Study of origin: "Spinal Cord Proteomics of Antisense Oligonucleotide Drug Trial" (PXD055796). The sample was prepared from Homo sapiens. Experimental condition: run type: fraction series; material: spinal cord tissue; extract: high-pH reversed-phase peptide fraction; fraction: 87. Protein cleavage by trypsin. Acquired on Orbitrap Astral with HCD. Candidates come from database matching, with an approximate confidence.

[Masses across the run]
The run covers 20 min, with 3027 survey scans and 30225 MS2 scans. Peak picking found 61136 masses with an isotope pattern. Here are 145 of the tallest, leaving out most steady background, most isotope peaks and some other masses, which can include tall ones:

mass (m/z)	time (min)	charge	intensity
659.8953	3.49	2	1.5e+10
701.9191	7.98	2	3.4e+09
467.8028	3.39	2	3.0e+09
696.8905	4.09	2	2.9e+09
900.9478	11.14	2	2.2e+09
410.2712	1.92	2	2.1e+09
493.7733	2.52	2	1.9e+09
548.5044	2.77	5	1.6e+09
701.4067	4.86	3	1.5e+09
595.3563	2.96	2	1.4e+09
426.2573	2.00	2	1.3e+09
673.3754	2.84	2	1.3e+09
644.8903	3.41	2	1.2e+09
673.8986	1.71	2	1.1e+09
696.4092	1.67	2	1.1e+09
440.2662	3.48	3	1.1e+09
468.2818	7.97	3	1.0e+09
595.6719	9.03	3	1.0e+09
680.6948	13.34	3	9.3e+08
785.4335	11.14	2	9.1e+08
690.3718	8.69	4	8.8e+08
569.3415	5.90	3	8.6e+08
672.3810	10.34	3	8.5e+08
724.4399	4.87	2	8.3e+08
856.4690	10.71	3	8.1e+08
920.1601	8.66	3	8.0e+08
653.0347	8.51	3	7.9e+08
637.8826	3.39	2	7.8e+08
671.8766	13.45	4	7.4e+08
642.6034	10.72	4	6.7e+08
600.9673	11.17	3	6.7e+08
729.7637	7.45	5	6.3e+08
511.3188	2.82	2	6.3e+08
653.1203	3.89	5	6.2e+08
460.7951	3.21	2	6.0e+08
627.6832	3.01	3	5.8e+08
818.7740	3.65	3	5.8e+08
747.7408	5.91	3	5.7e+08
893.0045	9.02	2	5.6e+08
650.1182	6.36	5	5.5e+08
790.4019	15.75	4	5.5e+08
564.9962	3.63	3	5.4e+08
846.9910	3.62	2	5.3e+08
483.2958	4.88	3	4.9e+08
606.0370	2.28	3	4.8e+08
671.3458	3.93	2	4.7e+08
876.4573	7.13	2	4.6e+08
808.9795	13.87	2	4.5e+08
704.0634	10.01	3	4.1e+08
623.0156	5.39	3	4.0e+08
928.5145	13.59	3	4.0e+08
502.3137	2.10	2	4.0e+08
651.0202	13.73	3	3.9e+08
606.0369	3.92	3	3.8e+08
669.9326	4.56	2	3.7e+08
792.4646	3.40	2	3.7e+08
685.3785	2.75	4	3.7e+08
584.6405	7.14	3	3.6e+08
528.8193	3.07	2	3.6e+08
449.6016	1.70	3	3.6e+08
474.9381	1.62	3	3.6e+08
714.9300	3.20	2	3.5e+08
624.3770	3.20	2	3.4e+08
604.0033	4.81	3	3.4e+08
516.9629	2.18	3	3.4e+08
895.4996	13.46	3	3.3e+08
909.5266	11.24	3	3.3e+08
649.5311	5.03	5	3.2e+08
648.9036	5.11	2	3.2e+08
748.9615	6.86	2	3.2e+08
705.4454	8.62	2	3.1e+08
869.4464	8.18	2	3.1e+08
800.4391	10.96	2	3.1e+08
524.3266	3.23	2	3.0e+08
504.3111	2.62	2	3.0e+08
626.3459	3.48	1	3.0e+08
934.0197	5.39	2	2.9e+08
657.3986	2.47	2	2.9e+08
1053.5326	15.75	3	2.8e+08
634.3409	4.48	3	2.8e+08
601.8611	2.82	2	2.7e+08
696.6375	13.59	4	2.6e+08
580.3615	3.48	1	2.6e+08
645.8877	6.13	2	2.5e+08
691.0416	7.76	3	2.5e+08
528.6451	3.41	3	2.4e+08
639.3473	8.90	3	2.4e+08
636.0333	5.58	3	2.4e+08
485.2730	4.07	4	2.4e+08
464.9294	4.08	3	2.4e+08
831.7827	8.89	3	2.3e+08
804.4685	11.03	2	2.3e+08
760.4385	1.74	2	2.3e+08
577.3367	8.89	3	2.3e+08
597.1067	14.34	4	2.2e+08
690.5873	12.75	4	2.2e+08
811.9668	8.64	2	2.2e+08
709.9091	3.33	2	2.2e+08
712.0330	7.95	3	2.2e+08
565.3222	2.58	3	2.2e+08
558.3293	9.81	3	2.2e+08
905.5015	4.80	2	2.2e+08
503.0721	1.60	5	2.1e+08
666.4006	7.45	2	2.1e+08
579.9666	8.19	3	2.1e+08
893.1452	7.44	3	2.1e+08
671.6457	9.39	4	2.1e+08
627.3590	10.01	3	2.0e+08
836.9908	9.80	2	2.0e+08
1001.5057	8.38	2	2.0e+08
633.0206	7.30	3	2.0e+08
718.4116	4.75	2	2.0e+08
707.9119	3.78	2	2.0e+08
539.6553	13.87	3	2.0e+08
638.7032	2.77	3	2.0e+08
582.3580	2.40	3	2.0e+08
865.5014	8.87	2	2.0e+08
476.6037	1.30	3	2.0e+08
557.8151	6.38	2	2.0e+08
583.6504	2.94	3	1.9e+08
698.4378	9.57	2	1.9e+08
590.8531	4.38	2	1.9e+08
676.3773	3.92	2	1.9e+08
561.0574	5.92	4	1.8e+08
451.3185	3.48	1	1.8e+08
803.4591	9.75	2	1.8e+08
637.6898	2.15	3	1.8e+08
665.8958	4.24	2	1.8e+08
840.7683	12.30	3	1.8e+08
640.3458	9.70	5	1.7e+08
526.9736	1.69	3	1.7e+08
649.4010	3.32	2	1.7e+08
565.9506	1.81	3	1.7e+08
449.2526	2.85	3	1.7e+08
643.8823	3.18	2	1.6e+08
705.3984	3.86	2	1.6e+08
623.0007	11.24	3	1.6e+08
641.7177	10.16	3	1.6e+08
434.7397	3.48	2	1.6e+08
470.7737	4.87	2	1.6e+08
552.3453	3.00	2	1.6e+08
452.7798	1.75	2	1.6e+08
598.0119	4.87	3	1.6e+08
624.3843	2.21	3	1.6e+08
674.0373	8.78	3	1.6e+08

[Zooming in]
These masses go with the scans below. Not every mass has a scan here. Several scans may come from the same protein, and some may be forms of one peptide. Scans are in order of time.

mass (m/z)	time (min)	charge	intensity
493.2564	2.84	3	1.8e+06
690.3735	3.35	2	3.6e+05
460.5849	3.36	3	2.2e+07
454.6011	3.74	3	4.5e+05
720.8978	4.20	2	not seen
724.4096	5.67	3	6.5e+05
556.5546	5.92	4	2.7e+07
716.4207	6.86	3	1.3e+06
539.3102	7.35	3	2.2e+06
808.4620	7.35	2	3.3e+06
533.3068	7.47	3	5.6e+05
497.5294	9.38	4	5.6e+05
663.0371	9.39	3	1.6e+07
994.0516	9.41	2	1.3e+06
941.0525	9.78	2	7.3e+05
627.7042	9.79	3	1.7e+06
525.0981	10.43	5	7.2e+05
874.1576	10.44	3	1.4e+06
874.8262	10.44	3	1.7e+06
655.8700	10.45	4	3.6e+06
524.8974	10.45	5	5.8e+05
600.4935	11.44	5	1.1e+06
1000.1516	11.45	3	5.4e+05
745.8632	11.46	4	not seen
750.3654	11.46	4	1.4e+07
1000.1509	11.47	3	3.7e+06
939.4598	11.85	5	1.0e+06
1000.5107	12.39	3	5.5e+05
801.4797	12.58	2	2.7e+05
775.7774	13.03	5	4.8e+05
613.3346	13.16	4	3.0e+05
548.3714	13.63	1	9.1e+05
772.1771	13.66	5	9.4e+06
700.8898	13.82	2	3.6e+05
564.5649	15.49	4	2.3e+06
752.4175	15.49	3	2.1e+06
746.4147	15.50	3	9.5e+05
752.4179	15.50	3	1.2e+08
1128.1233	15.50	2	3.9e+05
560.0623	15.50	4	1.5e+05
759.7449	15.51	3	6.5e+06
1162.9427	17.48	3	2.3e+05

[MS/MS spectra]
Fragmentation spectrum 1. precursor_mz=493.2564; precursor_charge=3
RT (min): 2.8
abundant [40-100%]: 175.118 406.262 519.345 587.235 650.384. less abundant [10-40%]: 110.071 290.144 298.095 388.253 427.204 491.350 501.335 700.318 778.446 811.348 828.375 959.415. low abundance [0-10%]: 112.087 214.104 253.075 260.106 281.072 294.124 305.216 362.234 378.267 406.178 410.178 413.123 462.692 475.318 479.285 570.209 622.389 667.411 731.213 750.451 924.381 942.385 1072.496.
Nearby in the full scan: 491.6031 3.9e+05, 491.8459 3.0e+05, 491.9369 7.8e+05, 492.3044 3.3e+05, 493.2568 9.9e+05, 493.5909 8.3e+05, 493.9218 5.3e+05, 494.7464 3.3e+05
Assignments: 175.12 y1; 290.14 y2; 427.20 y3; 214.10 y3 2+; 587.24 y4; 294.12 y4 2+; 700.32 y5; 828.38 y6; 959.42 y7; 1072.50 y8; 406.26 b1; 519.35 b2; 650.38 b3; 778.45 b4; 410.18 y3-NH3; 570.21 y4-NH3; 811.35 y6-NH3; 406.18 y6-NH3 2+; 942.39 y7-NH3; 501.34 b2-H2O; 378.27 a1; 491.35 a2; 622.39 a3; 750.45 a4; 260.11 int. MQ; 298.10 int. C(cam)H; 413.12 int. C(cam)HD; 110.07 Imm-H; 112.09 Imm-R-NH3; 305.22 whole tag
Proposed peptides:
  (tmtpro)-TIMQLC(cam)HDR | secure, 99%
Source protein: DNA-directed RNA polymerases I, II, and III subunit RPABC1 (POLR2E, P19388)

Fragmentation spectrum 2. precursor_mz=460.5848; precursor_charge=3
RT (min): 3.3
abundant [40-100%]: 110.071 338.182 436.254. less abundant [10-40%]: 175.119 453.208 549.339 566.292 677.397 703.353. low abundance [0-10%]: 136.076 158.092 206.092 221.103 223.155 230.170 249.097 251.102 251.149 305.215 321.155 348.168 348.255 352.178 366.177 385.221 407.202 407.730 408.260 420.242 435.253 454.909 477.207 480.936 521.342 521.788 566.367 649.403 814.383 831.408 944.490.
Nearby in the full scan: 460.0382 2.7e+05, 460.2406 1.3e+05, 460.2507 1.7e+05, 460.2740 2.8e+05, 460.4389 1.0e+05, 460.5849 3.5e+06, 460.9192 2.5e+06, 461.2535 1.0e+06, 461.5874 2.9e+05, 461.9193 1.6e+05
Assignments: 175.12 y1; 338.18 y2; 453.21 y3; 566.29 y4; 703.35 y5; 352.18 y5 2+; 831.41 y6; 944.49 y7; 436.25 b1; 549.34 b2; 677.40 b3; 407.73 b4 2+; 521.79 b6 2+; 158.09 y1-NH3; 321.16 y2-NH3; 814.38 y6-NH3; 407.20 y6-H2O 2+; 408.26 a1; 521.34 a2; 649.40 a3; 454.91 precursor-NH3 3+; 223.16 int. HI-CO; 251.15 int. HI; 366.18 int. HID; 110.07 Imm-H; 136.08 Imm-Y; 305.22 whole tag
Proposed peptides:
  (tmtpro)-MLQHIDYR | secure, 99%
Source protein: Small nuclear ribonucleoprotein-associated proteins B and B' (SNRPB, P14678) (or a close relative)

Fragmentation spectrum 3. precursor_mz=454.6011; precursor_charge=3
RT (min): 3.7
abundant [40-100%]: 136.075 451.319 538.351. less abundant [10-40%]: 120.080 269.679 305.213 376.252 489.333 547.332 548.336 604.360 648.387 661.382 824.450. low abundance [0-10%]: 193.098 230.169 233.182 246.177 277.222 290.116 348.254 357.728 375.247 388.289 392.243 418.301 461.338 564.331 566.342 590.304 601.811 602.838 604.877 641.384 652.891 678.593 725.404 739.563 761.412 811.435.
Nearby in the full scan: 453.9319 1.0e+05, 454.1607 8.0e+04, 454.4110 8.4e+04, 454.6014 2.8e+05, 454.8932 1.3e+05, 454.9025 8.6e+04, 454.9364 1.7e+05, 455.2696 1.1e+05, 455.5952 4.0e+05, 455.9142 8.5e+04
Assignments: 451.32 y1; 538.35 y2; 269.68 y2 2+; 376.25 b1; 489.33 b2; 604.36 b3; 661.38 b4; 824.45 b5; 348.25 a1; 461.34 a2; 136.08 Imm-Y; 305.21 whole tag
Proposed peptides:
  (tmtpro)-ALDGYSK(tmtpro) | probable, 85%
Source protein: AP-2 complex subunit alpha-1 (AP2A1, O95782) (or a close relative)

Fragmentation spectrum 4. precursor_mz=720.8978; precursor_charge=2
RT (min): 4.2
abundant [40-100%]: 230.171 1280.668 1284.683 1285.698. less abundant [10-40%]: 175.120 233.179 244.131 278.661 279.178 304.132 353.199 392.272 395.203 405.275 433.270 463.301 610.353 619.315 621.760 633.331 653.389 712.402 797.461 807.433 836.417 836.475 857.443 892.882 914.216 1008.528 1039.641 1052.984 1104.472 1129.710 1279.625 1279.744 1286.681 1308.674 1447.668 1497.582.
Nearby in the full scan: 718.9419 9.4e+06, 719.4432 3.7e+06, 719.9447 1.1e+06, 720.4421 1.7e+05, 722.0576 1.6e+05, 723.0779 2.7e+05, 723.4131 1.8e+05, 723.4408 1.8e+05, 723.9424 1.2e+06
Assignments: 175.12 y1; 395.20 y3; 1008.53 y8; 433.27 b1; 619.32 y5-NH3; 405.28 a1
Proposed peptides:
  (tmtpro)-QPQFIQGYR | probable, 90%
Source protein: Roundabout homolog 2 (ROBO2, Q9HCK4)

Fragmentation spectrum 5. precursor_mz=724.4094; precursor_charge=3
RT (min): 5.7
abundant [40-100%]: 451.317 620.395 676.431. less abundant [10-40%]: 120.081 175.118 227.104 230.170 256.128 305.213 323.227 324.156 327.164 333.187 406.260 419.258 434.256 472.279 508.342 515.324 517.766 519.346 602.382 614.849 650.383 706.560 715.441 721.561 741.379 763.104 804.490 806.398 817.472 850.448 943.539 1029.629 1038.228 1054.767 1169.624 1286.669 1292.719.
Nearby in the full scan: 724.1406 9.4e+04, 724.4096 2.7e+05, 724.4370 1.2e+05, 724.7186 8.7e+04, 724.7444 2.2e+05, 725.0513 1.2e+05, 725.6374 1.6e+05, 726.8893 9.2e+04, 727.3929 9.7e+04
Assignments: 451.32 y1; 676.43 y3; 804.49 y5; 614.85 y9 2+; 406.26 b1; 519.35 b2; 620.40 b3; 943.54 b6; 1169.62 b8; 602.38 b3-H2O; 256.13 int. PTG; 324.16 int. PPE; 327.16 int. PTGA; 305.21 whole tag
Proposed peptides:
  (tmtpro)-TITPPEPEPTGAPQK(tmtpro) | secure, 99%
Source protein: Breast carcinoma-amplified sequence 1 (BCAS1, O75363)

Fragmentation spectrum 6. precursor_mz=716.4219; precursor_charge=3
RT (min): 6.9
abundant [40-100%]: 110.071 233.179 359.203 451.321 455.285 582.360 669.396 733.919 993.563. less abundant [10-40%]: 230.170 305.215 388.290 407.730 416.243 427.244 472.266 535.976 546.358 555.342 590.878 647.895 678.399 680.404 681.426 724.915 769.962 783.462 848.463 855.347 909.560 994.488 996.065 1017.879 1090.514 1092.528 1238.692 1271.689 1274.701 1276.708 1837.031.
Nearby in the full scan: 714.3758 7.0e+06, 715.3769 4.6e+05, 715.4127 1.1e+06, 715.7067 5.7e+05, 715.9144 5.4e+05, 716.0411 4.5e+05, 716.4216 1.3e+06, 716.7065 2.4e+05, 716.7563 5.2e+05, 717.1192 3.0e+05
Assignments: 451.32 y1; 582.36 y2; 681.43 y3; 1238.69 y8; 909.56 b3; 455.29 b3 2+; 555.34 b5 2+; 669.40 b7 2+; 733.92 b8 2+; 724.92 b8-H2O 2+; 305.22 whole tag
Proposed peptides:
  (tmtpro)-K(tmtpro)GDLSVEEVMK(tmtpro) | secure, 99%
Source protein: Uncharacterized protein KIAA1143 (KIAA1143, Q96AT1)

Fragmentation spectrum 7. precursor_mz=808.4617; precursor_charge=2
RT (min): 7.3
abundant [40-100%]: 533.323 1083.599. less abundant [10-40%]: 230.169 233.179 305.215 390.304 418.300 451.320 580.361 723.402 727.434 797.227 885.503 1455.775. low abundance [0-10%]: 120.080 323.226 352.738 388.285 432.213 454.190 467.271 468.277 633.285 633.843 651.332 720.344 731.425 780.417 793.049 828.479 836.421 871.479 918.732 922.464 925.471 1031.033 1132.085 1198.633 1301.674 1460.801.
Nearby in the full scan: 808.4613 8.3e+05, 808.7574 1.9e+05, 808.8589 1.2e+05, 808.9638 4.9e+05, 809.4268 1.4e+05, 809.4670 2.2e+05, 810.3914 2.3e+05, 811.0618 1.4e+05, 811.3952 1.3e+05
Assignments: 451.32 y1; 580.36 y2; 727.43 y3; 828.48 y4; 885.50 y5; 1083.60 y7; 1198.63 y8; 418.30 b1; 533.32 b2; 731.43 b4; 871.48 b6-H2O; 390.30 a1; 633.29 int. PTGTFE; 120.08 Imm-F; 305.22 whole tag
Proposed peptides:
  (tmtpro)-LDPTGTFEK(tmtpro) | secure, 99%
Source protein: 2,4-dienoyl-CoA reductase [(3E)-enoyl-CoA-producing], mitochondrial (DECR1, Q16698)

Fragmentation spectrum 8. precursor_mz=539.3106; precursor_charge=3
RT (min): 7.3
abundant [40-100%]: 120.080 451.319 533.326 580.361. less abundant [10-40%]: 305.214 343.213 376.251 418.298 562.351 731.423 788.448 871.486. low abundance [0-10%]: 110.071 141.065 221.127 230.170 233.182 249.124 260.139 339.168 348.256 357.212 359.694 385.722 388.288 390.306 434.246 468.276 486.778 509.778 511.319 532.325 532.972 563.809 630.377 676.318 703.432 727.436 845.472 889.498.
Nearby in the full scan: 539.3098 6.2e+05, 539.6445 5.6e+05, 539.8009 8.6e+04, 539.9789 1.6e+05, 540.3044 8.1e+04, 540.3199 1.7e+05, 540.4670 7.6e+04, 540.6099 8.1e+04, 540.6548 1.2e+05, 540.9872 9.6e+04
Same neutral mass as scan 7, at another charge and at about the same time. The peaks in common include scan 7's b1, b2, b4, y1, y2 and y3.
Assignments: 451.32 y1; 580.36 y2; 727.44 y3; 418.30 b1; 533.33 b2; 630.38 b3; 731.42 b4; 788.45 b5; 889.50 b6; 562.35 y2-H2O; 434.25 y5-H2O 2+; 871.49 b6-H2O; 390.31 a1; 703.43 a4; 221.13 int. TF-CO; 249.12 int. TF; 120.08 Imm-F; 305.21 whole tag
Proposed peptides:
  (tmtpro)-LDPTGTFEK(tmtpro) | secure, 99%
Source protein: 2,4-dienoyl-CoA reductase [(3E)-enoyl-CoA-producing], mitochondrial (DECR1, Q16698)

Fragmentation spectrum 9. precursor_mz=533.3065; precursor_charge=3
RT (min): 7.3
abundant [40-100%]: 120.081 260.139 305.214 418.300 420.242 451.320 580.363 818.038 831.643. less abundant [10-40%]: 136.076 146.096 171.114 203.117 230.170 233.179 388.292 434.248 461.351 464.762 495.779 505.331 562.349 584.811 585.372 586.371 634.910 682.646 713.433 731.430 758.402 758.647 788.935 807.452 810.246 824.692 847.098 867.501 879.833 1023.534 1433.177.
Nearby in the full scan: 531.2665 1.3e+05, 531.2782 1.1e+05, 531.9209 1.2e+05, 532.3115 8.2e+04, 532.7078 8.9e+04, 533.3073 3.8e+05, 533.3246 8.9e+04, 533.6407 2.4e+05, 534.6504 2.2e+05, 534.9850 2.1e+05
Against scan 7, this peptide measures about 18.01 Da lighter. The peaks in common include scan 7's b1, b4, y1 and y2. Moved by the same mass: scan 7's y5 to 867.50.
Assignments: 451.32 y1; 580.36 y2; 867.50 y5; 434.25 y5 2+; 418.30 b1; 731.43 b4; 562.35 y2-H2O; 505.33 a2; 120.08 Imm-F; 305.21 whole tag
Proposed peptides:
  (tmtpro)-LDPTGT(-h2o)FEK(tmtpro) | favoured, 80%
Source protein: 2,4-dienoyl-CoA reductase [(3E)-enoyl-CoA-producing], mitochondrial (DECR1, Q16698), if the peptide is right

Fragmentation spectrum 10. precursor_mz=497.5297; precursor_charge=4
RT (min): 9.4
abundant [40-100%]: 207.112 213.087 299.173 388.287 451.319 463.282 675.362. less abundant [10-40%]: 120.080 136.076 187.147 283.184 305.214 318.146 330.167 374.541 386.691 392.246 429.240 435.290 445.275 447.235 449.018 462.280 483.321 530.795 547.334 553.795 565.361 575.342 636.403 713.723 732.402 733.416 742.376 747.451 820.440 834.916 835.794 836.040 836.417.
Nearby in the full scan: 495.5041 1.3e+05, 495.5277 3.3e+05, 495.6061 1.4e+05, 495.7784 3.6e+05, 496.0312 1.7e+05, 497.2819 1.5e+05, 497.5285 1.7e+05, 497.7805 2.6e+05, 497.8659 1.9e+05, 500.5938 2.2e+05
Assignments: 451.32 y1; 565.36 y2; 283.18 y2 2+; 636.40 y3; 392.25 b1; 463.28 b2; 675.36 b4; 733.42 y4-H2O; 445.28 b2-H2O; 435.29 a2; 330.17 int. TID; 120.08 Imm-F; 305.21 whole tag
Proposed peptides:
  (tmtpro)-SAPDISFTIDANK(tmtpro) | secure, 99%
Source protein: Isoform 10 of Dystrobrevin alpha (DTNA, Q9Y4J8-10) (or a close relative)

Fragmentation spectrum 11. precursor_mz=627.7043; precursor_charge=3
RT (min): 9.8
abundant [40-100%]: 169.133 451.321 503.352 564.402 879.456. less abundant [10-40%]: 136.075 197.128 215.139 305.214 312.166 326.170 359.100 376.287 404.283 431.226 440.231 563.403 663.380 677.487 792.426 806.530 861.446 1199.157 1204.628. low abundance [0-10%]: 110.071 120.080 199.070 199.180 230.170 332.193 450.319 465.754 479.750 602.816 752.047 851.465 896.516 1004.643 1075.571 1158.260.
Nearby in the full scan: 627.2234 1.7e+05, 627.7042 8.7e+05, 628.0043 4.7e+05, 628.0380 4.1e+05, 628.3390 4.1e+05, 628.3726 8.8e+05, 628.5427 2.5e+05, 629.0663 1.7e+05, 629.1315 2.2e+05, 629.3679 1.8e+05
Assignments: 451.32 y1; 564.40 y2; 677.49 y3; 806.53 y4; 404.28 b1; 503.35 b2; 663.38 b3; 792.43 b4; 879.46 b5; 1075.57 b7; 1204.63 b8; 861.45 b5-H2O; 376.29 a1; 851.47 a5; 169.13 int. PV-CO; 197.13 int. PV; 326.17 int. PVE; 305.21 whole tag
Proposed peptides:
  (tmtpro)-VVC(cam)ESPVEIIK(tmtpro) | secure, 99%
Source protein: Breast carcinoma-amplified sequence 1 (BCAS1, O75363)

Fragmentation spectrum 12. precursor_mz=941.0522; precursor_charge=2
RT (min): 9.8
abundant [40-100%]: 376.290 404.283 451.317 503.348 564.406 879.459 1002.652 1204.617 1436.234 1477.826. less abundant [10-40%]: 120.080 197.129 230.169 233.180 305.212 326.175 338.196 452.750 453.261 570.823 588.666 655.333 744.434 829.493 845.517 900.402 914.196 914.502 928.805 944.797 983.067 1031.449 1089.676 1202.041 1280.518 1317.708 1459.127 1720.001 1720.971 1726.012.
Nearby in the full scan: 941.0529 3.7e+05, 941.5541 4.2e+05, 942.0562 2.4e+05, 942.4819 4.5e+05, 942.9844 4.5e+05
The same neutral mass as scan 11, at another charge and at about the same time. The peaks in common include that scan's b1, b2, b5, b8, y1 and y2.
Assignments: 451.32 y1; 564.41 y2; 1002.65 y6; 1089.68 y7; 1477.83 y10; 404.28 b1; 503.35 b2; 879.46 b5; 1204.62 b8; 1317.71 b9; 376.29 a1; 197.13 int. PV; 305.21 whole tag
Proposed peptides:
  (tmtpro)-VVC(cam)ESPVEIIK(tmtpro) | secure, 99%
Source protein: Breast carcinoma-amplified sequence 1 (BCAS1, O75363)

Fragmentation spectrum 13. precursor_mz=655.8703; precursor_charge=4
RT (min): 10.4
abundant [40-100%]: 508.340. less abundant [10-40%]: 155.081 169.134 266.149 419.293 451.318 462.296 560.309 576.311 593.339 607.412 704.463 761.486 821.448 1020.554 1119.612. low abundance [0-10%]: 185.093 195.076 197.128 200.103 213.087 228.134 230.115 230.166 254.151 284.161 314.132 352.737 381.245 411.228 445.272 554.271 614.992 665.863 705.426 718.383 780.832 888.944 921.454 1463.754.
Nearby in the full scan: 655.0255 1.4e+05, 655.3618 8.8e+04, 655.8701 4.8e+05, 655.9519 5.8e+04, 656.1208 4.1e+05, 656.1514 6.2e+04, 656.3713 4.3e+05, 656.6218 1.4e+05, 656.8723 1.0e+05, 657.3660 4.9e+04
Assignments: 451.32 y1; 508.34 y2; 607.41 y3; 704.46 y4; 352.74 y4 2+; 761.49 y5; 381.25 y5 2+; 462.30 b1; 593.34 b2; 821.45 b4; 411.23 b4 2+; 1020.55 b6; 1119.61 b7; 560.31 b7 2+; 1463.75 b10; 576.31 b2-NH3; 665.86 b9-H2O 2+; 155.08 int. GP; 169.13 int. PV-CO; 185.09 int. DP-CO; 197.13 int. PV; 200.10 int. AQ; 213.09 int. DP; 228.13 int. QV; 230.12 int. QT; 254.15 int. GPV; 266.15 int. PVS-H2O; 284.16 int. PVS; 314.13 int. TDP
Proposed peptides:
  (tmtpro)-R(cit)MLDAQVQTDPVSIGPVGK(tmtpro) | probable, 90%
Source protein: Breast carcinoma-amplified sequence 1 (BCAS1, O75363)

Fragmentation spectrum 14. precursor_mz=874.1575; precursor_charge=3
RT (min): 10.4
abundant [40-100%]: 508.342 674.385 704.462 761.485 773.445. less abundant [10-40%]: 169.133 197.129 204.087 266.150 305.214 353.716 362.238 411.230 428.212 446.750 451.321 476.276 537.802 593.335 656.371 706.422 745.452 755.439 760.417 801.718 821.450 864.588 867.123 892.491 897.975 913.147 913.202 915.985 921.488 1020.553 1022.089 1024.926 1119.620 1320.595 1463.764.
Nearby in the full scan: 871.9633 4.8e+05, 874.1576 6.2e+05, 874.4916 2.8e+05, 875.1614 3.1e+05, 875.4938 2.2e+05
The same neutral mass as scan 13, in a different charge state and at about the same time. Recurring here: that scan's b4 2+, b6, b7, b10, y1, y2, y4 and y5.
Assignments: 451.32 y1; 508.34 y2; 704.46 y4; 761.49 y5; 593.34 b2; 706.42 b3; 353.72 b3 2+; 821.45 b4; 411.23 b4 2+; 892.49 b5; 446.75 b5 2+; 1020.55 b6; 1119.62 b7; 1463.76 b10; 921.49 b14-H2O 2+; 169.13 int. PV-CO; 197.13 int. PV; 428.21 int. LDAQ; 305.21 whole tag
Proposed peptides:
  (tmtpro)-R(cit)MLDAQVQTDPVSIGPVGK(tmtpro) | probable, 90%
Source protein: Breast carcinoma-amplified sequence 1 (BCAS1, O75363)

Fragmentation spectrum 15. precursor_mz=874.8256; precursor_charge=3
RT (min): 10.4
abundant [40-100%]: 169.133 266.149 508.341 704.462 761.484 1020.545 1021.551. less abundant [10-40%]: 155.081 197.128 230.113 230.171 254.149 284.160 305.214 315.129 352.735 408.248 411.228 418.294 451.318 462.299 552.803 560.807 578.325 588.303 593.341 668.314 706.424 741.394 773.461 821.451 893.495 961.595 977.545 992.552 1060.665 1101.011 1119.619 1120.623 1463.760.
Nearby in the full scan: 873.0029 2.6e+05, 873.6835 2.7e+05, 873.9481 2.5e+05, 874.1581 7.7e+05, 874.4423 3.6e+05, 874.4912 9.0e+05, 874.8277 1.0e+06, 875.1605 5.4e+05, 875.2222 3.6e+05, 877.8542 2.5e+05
Assignments: 451.32 y1; 508.34 y2; 704.46 y4; 352.74 y4 2+; 761.48 y5; 961.60 y7; 1060.67 y8; 1020.55 b6; 1119.62 b7; 1463.76 b10; 992.55 a6; 254.15 int. GPV; 266.15 int. PVS-H2O; 284.16 int. PVS; 305.21 whole tag; 1021.55 b6 M+1; 1120.62 b7 M+1
Proposed peptides:
  (tmtpro)-RMLDAQ(deam)VQTDPVSIGPVGK(tmtpro) as its M+2 isotope | favoured, 65%
Source protein: Breast carcinoma-amplified sequence 1 (BCAS1, O75363), if the peptide is right

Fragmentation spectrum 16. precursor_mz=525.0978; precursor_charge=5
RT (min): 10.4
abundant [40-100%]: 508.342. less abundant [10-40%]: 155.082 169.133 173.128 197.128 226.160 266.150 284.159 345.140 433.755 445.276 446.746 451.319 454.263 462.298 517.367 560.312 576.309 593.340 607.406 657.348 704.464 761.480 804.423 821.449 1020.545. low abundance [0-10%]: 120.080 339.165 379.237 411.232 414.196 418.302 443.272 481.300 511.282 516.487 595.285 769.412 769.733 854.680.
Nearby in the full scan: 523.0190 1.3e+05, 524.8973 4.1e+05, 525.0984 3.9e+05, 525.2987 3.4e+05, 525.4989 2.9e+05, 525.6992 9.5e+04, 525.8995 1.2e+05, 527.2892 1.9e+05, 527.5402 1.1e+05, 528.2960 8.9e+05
Assignments: 451.32 y1; 226.16 y1 2+; 508.34 y2; 607.41 y3; 704.46 y4; 761.48 y5; 481.30 y7 2+; 1020.55 b6; 560.31 b7 2+; 821.45 b12-H2O 2+; 266.15 int. PVS-H2O; 284.16 int. PVS; 345.14 int. QTD; 454.26 int. PVSIG
Proposed peptides:
  (tmtpro)-RMLDAQ(deam)VQTDPVSIGPVGK(tmtpro) as its M+1 isotope | favoured, 65%
Source protein: Breast carcinoma-amplified sequence 1 (BCAS1, O75363), if the peptide is right

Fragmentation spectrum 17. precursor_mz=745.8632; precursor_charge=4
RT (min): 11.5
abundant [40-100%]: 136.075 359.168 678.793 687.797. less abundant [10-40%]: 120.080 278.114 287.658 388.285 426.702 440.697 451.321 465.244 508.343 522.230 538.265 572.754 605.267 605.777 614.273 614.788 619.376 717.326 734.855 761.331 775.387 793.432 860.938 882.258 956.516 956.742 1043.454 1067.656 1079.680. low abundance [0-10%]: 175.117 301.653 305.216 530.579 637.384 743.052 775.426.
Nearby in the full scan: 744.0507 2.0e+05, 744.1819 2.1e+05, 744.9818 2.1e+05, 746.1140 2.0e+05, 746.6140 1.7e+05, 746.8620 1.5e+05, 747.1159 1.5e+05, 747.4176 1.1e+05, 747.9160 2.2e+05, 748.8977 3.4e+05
Assignments: 451.32 y1; 508.34 y2; 637.38 y3; 793.43 y5; 465.24 b1; 301.65 b2 2+; 717.33 b3; 359.17 b3 2+; 440.70 b4 2+; 1043.45 b5; 522.23 b5 2+; 572.75 b6 2+; 687.80 b8 2+; 761.33 b9 2+; 619.38 y3-H2O; 775.43 y5-H2O; 614.27 b7-H2O 2+; 678.79 b8-H2O 2+; 278.11 int. YN; 538.27 int. FLYN; 120.08 Imm-F; 136.08 Imm-Y
Proposed peptides:
  (tmtpro)-C(cam)HDYYTTEFLYNLYS(-h2o)SEGK(tmtpro) | uncertain, 40%
  (tmtpro)-C(cam)HDYYTTEFLYNLYSS(-h2o)EGK(tmtpro) | uncertain, 40%
  (tmtpro)-C(cam)HDYYTTEFLYNLYSSE(-h2o)GK(tmtpro) | outside chance, 5%
The site of the modification is ambiguous.
Source protein: ATP-dependent 6-phosphofructokinase, liver type (PFKL, P17858)

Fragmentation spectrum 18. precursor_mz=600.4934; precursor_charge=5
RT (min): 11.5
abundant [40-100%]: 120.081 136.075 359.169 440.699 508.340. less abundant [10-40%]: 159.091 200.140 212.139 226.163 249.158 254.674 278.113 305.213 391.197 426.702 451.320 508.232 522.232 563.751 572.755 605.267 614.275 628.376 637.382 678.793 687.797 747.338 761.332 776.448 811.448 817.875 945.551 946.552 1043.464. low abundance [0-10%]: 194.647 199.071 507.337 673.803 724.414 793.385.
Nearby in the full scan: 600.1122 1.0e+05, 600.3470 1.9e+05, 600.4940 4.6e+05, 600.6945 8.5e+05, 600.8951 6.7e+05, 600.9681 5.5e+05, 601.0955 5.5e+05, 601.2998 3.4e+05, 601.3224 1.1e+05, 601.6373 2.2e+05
Assignments: 451.32 y1; 226.16 y1 2+; 508.34 y2; 254.67 y2 2+; 637.38 y3; 724.41 y4; 811.45 y5; 359.17 b3 2+; 440.70 b4 2+; 1043.46 b5; 522.23 b5 2+; 572.76 b6 2+; 687.80 b8 2+; 761.33 b9 2+; 817.88 b10 2+; 563.75 b6-H2O 2+; 614.28 b7-H2O 2+; 678.79 b8-H2O 2+; 278.11 int. YN; 391.20 int. LYN; 120.08 Imm-F; 136.08 Imm-Y; 305.21 whole tag
Proposed peptides:
  (tmtpro)-C(cam)HDYYTTEFLYNLYSSEGK(tmtpro) | secure, 99%
Source protein: ATP-dependent 6-phosphofructokinase, liver type (PFKL, P17858)

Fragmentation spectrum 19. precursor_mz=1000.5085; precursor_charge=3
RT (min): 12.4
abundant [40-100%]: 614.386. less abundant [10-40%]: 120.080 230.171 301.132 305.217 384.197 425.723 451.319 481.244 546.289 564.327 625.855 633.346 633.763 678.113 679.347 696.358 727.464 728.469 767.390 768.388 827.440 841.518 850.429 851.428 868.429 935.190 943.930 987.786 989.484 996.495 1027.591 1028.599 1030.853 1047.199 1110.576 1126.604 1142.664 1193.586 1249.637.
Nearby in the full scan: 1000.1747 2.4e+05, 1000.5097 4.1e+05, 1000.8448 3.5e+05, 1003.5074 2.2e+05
Assignments: 451.32 y1; 614.39 y2; 727.46 y3; 841.52 y4; 1027.59 y5; 696.36 b3; 767.39 b4; 868.43 b5; 996.50 b6; 633.35 b8 2+; 850.43 b5-H2O; 120.08 Imm-F; 305.22 whole tag; 728.47 y3 M+1; 768.39 b4 M+1; 851.43 b5-H2O M+1; 1028.60 y5 M+1
Proposed peptides:
  (tmtpro)-FDEATQLRGGSFENN(deam)WNIYK(tmtpro) as its M+1 isotope | uncertain, 60%
  (tmtpro)-FDEATQLRGGSFEN(deam)NWNIYK(tmtpro) as its M+1 isotope | outside chance, 25%
Source protein: ATP-dependent 6-phosphofructokinase, liver type (PFKL, P17858)

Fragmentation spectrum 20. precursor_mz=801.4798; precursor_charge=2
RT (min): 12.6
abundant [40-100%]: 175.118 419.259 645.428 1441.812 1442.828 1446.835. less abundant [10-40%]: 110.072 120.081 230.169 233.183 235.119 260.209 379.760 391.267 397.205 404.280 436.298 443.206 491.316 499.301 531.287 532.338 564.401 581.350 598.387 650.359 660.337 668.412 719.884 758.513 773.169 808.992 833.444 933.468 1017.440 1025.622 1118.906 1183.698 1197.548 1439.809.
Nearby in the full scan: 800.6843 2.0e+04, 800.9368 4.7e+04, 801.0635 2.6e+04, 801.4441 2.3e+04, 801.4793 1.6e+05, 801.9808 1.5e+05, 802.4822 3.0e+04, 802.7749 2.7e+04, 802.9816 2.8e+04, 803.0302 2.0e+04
Assignments: 175.12 y1; 531.29 y5; 660.34 y6; 1183.70 y11; 419.26 b1; 532.34 b2; 645.43 b3; 758.51 b4; 391.27 a1
Proposed peptides:
  (tmtpro)-NIIIIAEGAIDR | secure, 99%
Source protein: ATP-dependent 6-phosphofructokinase, liver type (PFKL, P17858)

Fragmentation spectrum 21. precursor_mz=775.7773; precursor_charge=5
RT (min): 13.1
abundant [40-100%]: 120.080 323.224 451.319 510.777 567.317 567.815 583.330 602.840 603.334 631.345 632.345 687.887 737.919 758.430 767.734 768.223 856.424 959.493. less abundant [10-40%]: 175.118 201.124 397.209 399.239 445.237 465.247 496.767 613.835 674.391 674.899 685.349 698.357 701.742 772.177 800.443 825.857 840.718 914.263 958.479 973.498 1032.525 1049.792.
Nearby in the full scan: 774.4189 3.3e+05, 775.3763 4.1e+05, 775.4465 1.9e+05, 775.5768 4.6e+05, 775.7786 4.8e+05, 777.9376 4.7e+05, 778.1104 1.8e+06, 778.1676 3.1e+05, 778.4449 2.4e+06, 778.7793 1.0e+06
Assignments: 175.12 y1; 583.33 y5; 698.36 y6; 856.42 y8; 825.86 y15 2+; 397.21 b4 2+; 510.78 b6 2+; 567.32 b7 2+; 602.84 b8 2+; 631.35 b9 2+; 687.89 b10 2+; 800.44 b13-H2O 2+; 201.12 int. SI; 120.08 Imm-F; 567.82 b7 2+ M+1
Proposed peptides:
  (tmtpro)-TYSHLNIAGLVGSIDNDFC(cam)GTDM(ox)TIGTDSALHR as its M+3 isotope | probable, 90%
Source protein: ATP-dependent 6-phosphofructokinase, liver type (PFKL, P17858)

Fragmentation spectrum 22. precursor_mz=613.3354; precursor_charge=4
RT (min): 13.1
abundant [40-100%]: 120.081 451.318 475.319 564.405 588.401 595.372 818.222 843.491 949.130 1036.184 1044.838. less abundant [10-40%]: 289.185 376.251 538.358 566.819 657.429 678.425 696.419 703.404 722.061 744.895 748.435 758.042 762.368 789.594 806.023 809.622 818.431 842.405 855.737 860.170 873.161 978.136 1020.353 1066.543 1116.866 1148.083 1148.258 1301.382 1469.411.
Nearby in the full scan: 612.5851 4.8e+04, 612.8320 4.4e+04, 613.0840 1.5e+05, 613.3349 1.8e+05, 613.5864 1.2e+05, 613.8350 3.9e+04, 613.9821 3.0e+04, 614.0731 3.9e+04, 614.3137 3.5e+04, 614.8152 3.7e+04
Assignments: 451.32 y1; 595.37 y3; 696.42 y4; 843.49 y5; 376.25 b1; 475.32 b2; 588.40 b3; 748.44 b4; 289.19 y3-H2O 2+; 120.08 Imm-F
Proposed peptides:
  (tmtpro)-AVLC(cam)VDSTDDLLFTGSK(tmtpro) as its M+1 isotope | secure, 99%
Source protein: Kinesin-like protein KIF21A (KIF21A, Q7Z4S6)

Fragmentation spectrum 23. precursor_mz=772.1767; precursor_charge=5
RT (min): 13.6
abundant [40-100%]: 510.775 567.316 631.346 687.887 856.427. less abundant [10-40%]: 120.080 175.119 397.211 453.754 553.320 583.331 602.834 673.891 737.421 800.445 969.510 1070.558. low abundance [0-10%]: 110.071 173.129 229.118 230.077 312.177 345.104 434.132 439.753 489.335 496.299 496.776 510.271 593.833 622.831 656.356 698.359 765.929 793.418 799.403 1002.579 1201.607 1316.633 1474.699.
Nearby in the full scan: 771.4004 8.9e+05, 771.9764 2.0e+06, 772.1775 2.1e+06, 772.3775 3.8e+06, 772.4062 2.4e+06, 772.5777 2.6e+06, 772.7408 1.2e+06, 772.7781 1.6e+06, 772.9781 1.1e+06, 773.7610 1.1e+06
Assignments: 175.12 y1; 312.18 y2; 496.30 y4; 583.33 y5; 698.36 y6; 799.40 y7; 856.43 y8; 969.51 y9; 1070.56 y10; 1201.61 y11; 1316.63 y12; 1474.70 y14; 656.36 b3; 793.42 b4; 397.21 b4 2+; 453.75 b5 2+; 510.78 b6 2+; 567.32 b7 2+; 602.83 b8 2+; 631.35 b9 2+; 687.89 b10 2+; 737.42 b11 2+; 765.93 b12 2+; 593.83 b8-H2O 2+; 622.83 b9-NH3 2+; 800.45 b13-H2O 2+; 229.12 int. ID; 230.08 int. DN; 345.10 int. DND; 434.13 int. C(cam)GTD; 110.07 Imm-H; 120.08 Imm-F
Proposed peptides:
  (tmtpro)-TYSHLNIAGLVGSIDNDFC(cam)GTDMTIGTDSALHR as its M+1 isotope | secure, 98%
Source protein: ATP-dependent 6-phosphofructokinase, liver type (PFKL, P17858)

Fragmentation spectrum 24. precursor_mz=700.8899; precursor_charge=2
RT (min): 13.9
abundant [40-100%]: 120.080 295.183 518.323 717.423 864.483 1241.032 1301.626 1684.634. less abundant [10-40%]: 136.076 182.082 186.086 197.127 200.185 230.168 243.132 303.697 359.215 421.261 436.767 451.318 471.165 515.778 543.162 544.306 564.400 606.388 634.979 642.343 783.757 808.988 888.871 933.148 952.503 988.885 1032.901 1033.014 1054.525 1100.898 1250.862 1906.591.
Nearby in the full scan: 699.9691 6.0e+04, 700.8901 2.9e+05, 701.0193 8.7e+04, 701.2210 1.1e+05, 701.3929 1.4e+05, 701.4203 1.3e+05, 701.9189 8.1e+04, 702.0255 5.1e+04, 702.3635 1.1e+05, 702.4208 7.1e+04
Assignments: 182.08 y1; 518.32 b2; 717.42 b4; 864.48 b5; 120.08 Imm-F; 136.08 Imm-Y
Proposed peptides:
  (tmtpro)-VNAQFLELY | probable, 95%
Source protein: Kinesin-like protein KIF21A (KIF21A, Q7Z4S6)

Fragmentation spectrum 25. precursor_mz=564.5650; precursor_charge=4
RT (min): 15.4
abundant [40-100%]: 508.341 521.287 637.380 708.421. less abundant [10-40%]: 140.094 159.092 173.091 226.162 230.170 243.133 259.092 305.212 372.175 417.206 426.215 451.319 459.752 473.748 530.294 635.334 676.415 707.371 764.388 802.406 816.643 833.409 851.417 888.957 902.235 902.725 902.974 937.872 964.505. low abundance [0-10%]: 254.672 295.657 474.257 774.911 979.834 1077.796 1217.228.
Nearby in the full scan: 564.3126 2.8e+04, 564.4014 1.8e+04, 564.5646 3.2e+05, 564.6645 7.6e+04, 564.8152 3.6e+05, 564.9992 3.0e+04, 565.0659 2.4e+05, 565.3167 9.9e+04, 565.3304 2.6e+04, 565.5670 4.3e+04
Assignments: 451.32 y1; 226.16 y1 2+; 508.34 y2; 254.67 y2 2+; 637.38 y3; 708.42 y4; 521.29 b2; 707.37 b3; 764.39 b4; 851.42 b5; 964.51 b6; 833.41 b5-H2O; 243.13 int. LE; 259.09 int. EE; 372.18 int. LEE; 159.09 Imm-W; 305.21 whole tag
Proposed peptides:
  (tmtpro)-SEWGSLLEELVAEGK(tmtpro) | secure, 99%
Source protein: ATP-dependent 6-phosphofructokinase, liver type (PFKL, P17858)

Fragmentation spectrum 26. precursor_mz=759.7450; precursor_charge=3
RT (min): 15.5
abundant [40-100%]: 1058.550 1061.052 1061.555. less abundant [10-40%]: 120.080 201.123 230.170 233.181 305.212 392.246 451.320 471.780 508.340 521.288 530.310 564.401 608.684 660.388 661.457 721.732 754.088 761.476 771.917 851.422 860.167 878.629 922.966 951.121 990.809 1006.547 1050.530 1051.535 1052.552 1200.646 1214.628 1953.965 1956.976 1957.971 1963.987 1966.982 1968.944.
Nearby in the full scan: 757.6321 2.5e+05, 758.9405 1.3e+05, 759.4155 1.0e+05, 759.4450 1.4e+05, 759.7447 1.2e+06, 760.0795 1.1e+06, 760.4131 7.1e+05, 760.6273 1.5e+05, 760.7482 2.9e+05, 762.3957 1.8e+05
Assignments: 451.32 y1; 508.34 y2; 1200.65 y8; 392.25 b1; 521.29 b2; 851.42 b5; 305.21 whole tag
Proposed peptides:
  (tmtpro)-SEWGSLLEELVAEGK(tmtpro) + a sodium ion in place of a proton (+21.982 Da) (site open) | uncertain, 40%
Source protein: ATP-dependent 6-phosphofructokinase, liver type (PFKL, P17858), if the peptide is right

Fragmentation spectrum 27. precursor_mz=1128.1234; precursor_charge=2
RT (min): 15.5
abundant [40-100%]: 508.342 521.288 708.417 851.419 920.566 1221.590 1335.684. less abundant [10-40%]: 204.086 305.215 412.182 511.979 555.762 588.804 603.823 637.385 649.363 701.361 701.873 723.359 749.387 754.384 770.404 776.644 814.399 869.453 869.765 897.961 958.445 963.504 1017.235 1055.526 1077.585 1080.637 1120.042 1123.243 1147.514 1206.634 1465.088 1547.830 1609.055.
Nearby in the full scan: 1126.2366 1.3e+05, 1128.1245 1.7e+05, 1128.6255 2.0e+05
Same neutral mass as scan 25, at another charge and at about the same time. The peaks in common include scan 25's b2, b5, y2, y3 and y4.
Assignments: 508.34 y2; 637.39 y3; 708.42 y4; 920.57 y6; 521.29 b2; 851.42 b5; 1077.59 b7; 1206.63 b8; 1335.68 b9; 1547.83 b11; 305.22 whole tag
Proposed peptides:
  (tmtpro)-SEWGSLLEELVAEGK(tmtpro) | secure, 99%
Source protein: ATP-dependent 6-phosphofructokinase, liver type (PFKL, P17858)

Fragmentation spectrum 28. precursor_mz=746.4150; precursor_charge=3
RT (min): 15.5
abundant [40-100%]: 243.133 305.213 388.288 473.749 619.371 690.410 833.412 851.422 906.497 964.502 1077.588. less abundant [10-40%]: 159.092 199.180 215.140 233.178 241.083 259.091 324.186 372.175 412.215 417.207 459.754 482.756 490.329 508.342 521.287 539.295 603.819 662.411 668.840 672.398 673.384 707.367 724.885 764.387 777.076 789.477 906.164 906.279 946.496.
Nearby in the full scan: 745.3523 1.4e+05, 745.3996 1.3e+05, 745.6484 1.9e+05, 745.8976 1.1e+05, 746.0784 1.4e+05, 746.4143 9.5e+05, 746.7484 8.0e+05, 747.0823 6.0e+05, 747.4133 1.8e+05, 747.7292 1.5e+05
Compared with scan 25, the neutral mass is about 18.01 Da lighter. The peaks in common include that scan's b2, b3, b4, b5, b6 and y2. Shifted by that mass: that scan's y3 to 619.37, y4 to 690.41.
Assignments: 508.34 y2; 619.37 y3; 690.41 y4; 789.48 y5; 521.29 b2; 707.37 b3; 764.39 b4; 851.42 b5; 964.50 b6; 1077.59 b7; 490.33 y2-H2O; 672.40 y4-H2O; 673.38 y4-NH3; 833.41 b5-H2O; 946.50 b6-H2O; 215.14 int. LE-CO; 241.08 int. EE-H2O; 243.13 int. LE; 259.09 int. EE; 372.18 int. LEE; 159.09 Imm-W; 305.21 whole tag
Proposed peptides:
  (tmtpro)-SEWGSLLEELVAE(-h2o)GK(tmtpro) | probable, 85%
Source protein: ATP-dependent 6-phosphofructokinase, liver type (PFKL, P17858)

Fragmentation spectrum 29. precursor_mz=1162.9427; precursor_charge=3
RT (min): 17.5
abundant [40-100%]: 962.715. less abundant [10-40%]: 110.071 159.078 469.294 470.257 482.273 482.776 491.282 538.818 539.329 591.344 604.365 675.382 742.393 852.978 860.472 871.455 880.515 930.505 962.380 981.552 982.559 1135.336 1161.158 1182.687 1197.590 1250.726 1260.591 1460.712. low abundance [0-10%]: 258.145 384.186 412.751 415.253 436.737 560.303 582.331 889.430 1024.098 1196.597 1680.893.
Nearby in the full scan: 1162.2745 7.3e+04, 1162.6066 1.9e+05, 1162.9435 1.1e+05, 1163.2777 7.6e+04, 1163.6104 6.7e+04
Assignments: 742.39 y6; 889.43 y7; 1260.59 y10; 1460.71 y12; 604.37 b3; 880.52 b5; 981.55 b6; 384.19 y3-NH3; 1196.60 y10-CH4SO; 982.56 b6 M+1; 1197.59 y10-CH4SO M+1
Proposed peptides:
  (tmtpro)-AVEYLTLSSVASTDVLATVLEEM(ox)PPFPER as its M+2 isotope | probable, 90%
Source protein: AP-2 complex subunit alpha-1 (AP2A1, O95782)

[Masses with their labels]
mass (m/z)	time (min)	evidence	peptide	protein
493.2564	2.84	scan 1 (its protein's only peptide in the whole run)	(tmtpro)-TIMQLC(cam)HDR	POLR2E (rests on one peptide)
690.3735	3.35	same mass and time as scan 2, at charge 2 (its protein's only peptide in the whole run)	(tmtpro)-MLQHIDYR	SNRPB (or a close relative) (rests on one peptide)
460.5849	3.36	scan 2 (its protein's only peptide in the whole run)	(tmtpro)-MLQHIDYR	SNRPB (or a close relative) (rests on one peptide)
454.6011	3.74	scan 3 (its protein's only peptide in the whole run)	(tmtpro)-ALDGYSK(tmtpro)	AP2A1 (or a close relative) (rests on one peptide)
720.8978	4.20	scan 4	(tmtpro)-QPQFIQGYR	ROBO2
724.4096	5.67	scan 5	(tmtpro)-TITPPEPEPTGAPQK(tmtpro)	BCAS1
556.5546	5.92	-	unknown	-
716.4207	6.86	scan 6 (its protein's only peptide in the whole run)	(tmtpro)-K(tmtpro)GDLSVEEVMK(tmtpro)	KIAA1143 (rests on one peptide)
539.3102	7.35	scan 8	(tmtpro)-LDPTGTFEK(tmtpro)	DECR1
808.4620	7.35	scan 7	(tmtpro)-LDPTGTFEK(tmtpro)	DECR1
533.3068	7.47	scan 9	(tmtpro)-LDPTGT(-h2o)FEK(tmtpro) (uncertain)	DECR1, if the peptide is right
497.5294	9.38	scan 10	(tmtpro)-SAPDISFTIDANK(tmtpro)	DTNA (or a close relative)
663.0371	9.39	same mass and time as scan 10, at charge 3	(tmtpro)-SAPDISFTIDANK(tmtpro)	DTNA (or a close relative)
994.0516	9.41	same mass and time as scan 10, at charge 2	(tmtpro)-SAPDISFTIDANK(tmtpro)	DTNA (or a close relative)
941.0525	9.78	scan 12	(tmtpro)-VVC(cam)ESPVEIIK(tmtpro)	BCAS1
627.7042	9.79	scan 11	(tmtpro)-VVC(cam)ESPVEIIK(tmtpro)	BCAS1
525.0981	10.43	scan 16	(tmtpro)-RMLDAQ(deam)VQTDPVSIGPVGK(tmtpro) as its M+1 isotope (uncertain)	BCAS1, if the peptide is right
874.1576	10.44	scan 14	(tmtpro)-R(cit)MLDAQVQTDPVSIGPVGK(tmtpro)	BCAS1
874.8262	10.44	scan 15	(tmtpro)-RMLDAQ(deam)VQTDPVSIGPVGK(tmtpro) as its M+2 isotope (uncertain)	BCAS1, if the peptide is right
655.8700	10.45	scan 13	(tmtpro)-R(cit)MLDAQVQTDPVSIGPVGK(tmtpro)	BCAS1
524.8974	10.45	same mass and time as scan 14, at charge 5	(tmtpro)-R(cit)MLDAQVQTDPVSIGPVGK(tmtpro)	BCAS1
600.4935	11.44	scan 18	(tmtpro)-C(cam)HDYYTTEFLYNLYSSEGK(tmtpro)	PFKL
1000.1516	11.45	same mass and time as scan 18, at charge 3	(tmtpro)-C(cam)HDYYTTEFLYNLYSSEGK(tmtpro)	PFKL
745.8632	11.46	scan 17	(tmtpro)-C(cam)HDYYTTEFLYNLYS(-h2o)SEGK(tmtpro) (site uncertain)	PFKL
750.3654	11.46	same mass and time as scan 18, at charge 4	(tmtpro)-C(cam)HDYYTTEFLYNLYSSEGK(tmtpro)	PFKL
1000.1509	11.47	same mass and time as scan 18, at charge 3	(tmtpro)-C(cam)HDYYTTEFLYNLYSSEGK(tmtpro)	PFKL
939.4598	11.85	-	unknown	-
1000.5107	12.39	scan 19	(tmtpro)-FDEATQLRGGSFENN(deam)WNIYK(tmtpro) as its M+1 isotope (uncertain)	PFKL
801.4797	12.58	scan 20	(tmtpro)-NIIIIAEGAIDR	PFKL
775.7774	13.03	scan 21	(tmtpro)-TYSHLNIAGLVGSIDNDFC(cam)GTDM(ox)TIGTDSALHR as its M+3 isotope	PFKL
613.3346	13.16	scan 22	(tmtpro)-AVLC(cam)VDSTDDLLFTGSK(tmtpro) as its M+1 isotope	KIF21A
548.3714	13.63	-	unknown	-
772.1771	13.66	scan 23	(tmtpro)-TYSHLNIAGLVGSIDNDFC(cam)GTDMTIGTDSALHR as its M+1 isotope	PFKL
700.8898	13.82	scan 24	(tmtpro)-VNAQFLELY	KIF21A
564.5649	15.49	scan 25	(tmtpro)-SEWGSLLEELVAEGK(tmtpro)	PFKL
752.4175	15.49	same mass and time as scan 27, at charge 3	(tmtpro)-SEWGSLLEELVAEGK(tmtpro)	PFKL
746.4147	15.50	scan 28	(tmtpro)-SEWGSLLEELVAE(-h2o)GK(tmtpro)	PFKL
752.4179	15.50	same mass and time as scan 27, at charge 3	(tmtpro)-SEWGSLLEELVAEGK(tmtpro)	PFKL
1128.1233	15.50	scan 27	(tmtpro)-SEWGSLLEELVAEGK(tmtpro)	PFKL
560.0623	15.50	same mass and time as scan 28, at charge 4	(tmtpro)-SEWGSLLEELVAE(-h2o)GK(tmtpro)	PFKL
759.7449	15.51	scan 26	(tmtpro)-SEWGSLLEELVAEGK(tmtpro) with a sodium ion in place of a proton (+21.982 Da) (unlocalised) (only a guess)	PFKL, if the peptide is right
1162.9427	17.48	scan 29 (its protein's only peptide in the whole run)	(tmtpro)-AVEYLTLSSVASTDVLATVLEEM(ox)PPFPER as its M+2 isotope	AP2A1 (rests on one peptide)

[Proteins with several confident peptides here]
- Scans 3 and 29: 2 peptides of AP-2 complex subunit alpha-1 (AP2A1, O95782). These scans cover residues 49-55 and 580-608 of its 977 residues. 1 of the peptides could also come from a close relative.
- Scans 5, 11, 12, 13 and 14: 3 peptides of Breast carcinoma-amplified sequence 1 (BCAS1, O75363). These scans cover residues 395-405, 480-494 and 564-582 of its 584 residues. Scans 15 and 16 may belong here too.
- Scans 17, 18, 19, 20, 21, 23, 25, 27 and 28: 5 peptides of ATP-dependent 6-phosphofructokinase, liver type (PFKL, P17858). These scans cover residues 130-144, 152-184, 258-269, 367-386 and 630-648 of its 780 residues. Scan 26 may belong here too.
- Scans 22 and 24: 2 peptides of Kinesin-like protein KIF21A (KIF21A, Q7Z4S6). These scans cover residues 144-152 and 1349-1365 of its 1674 residues.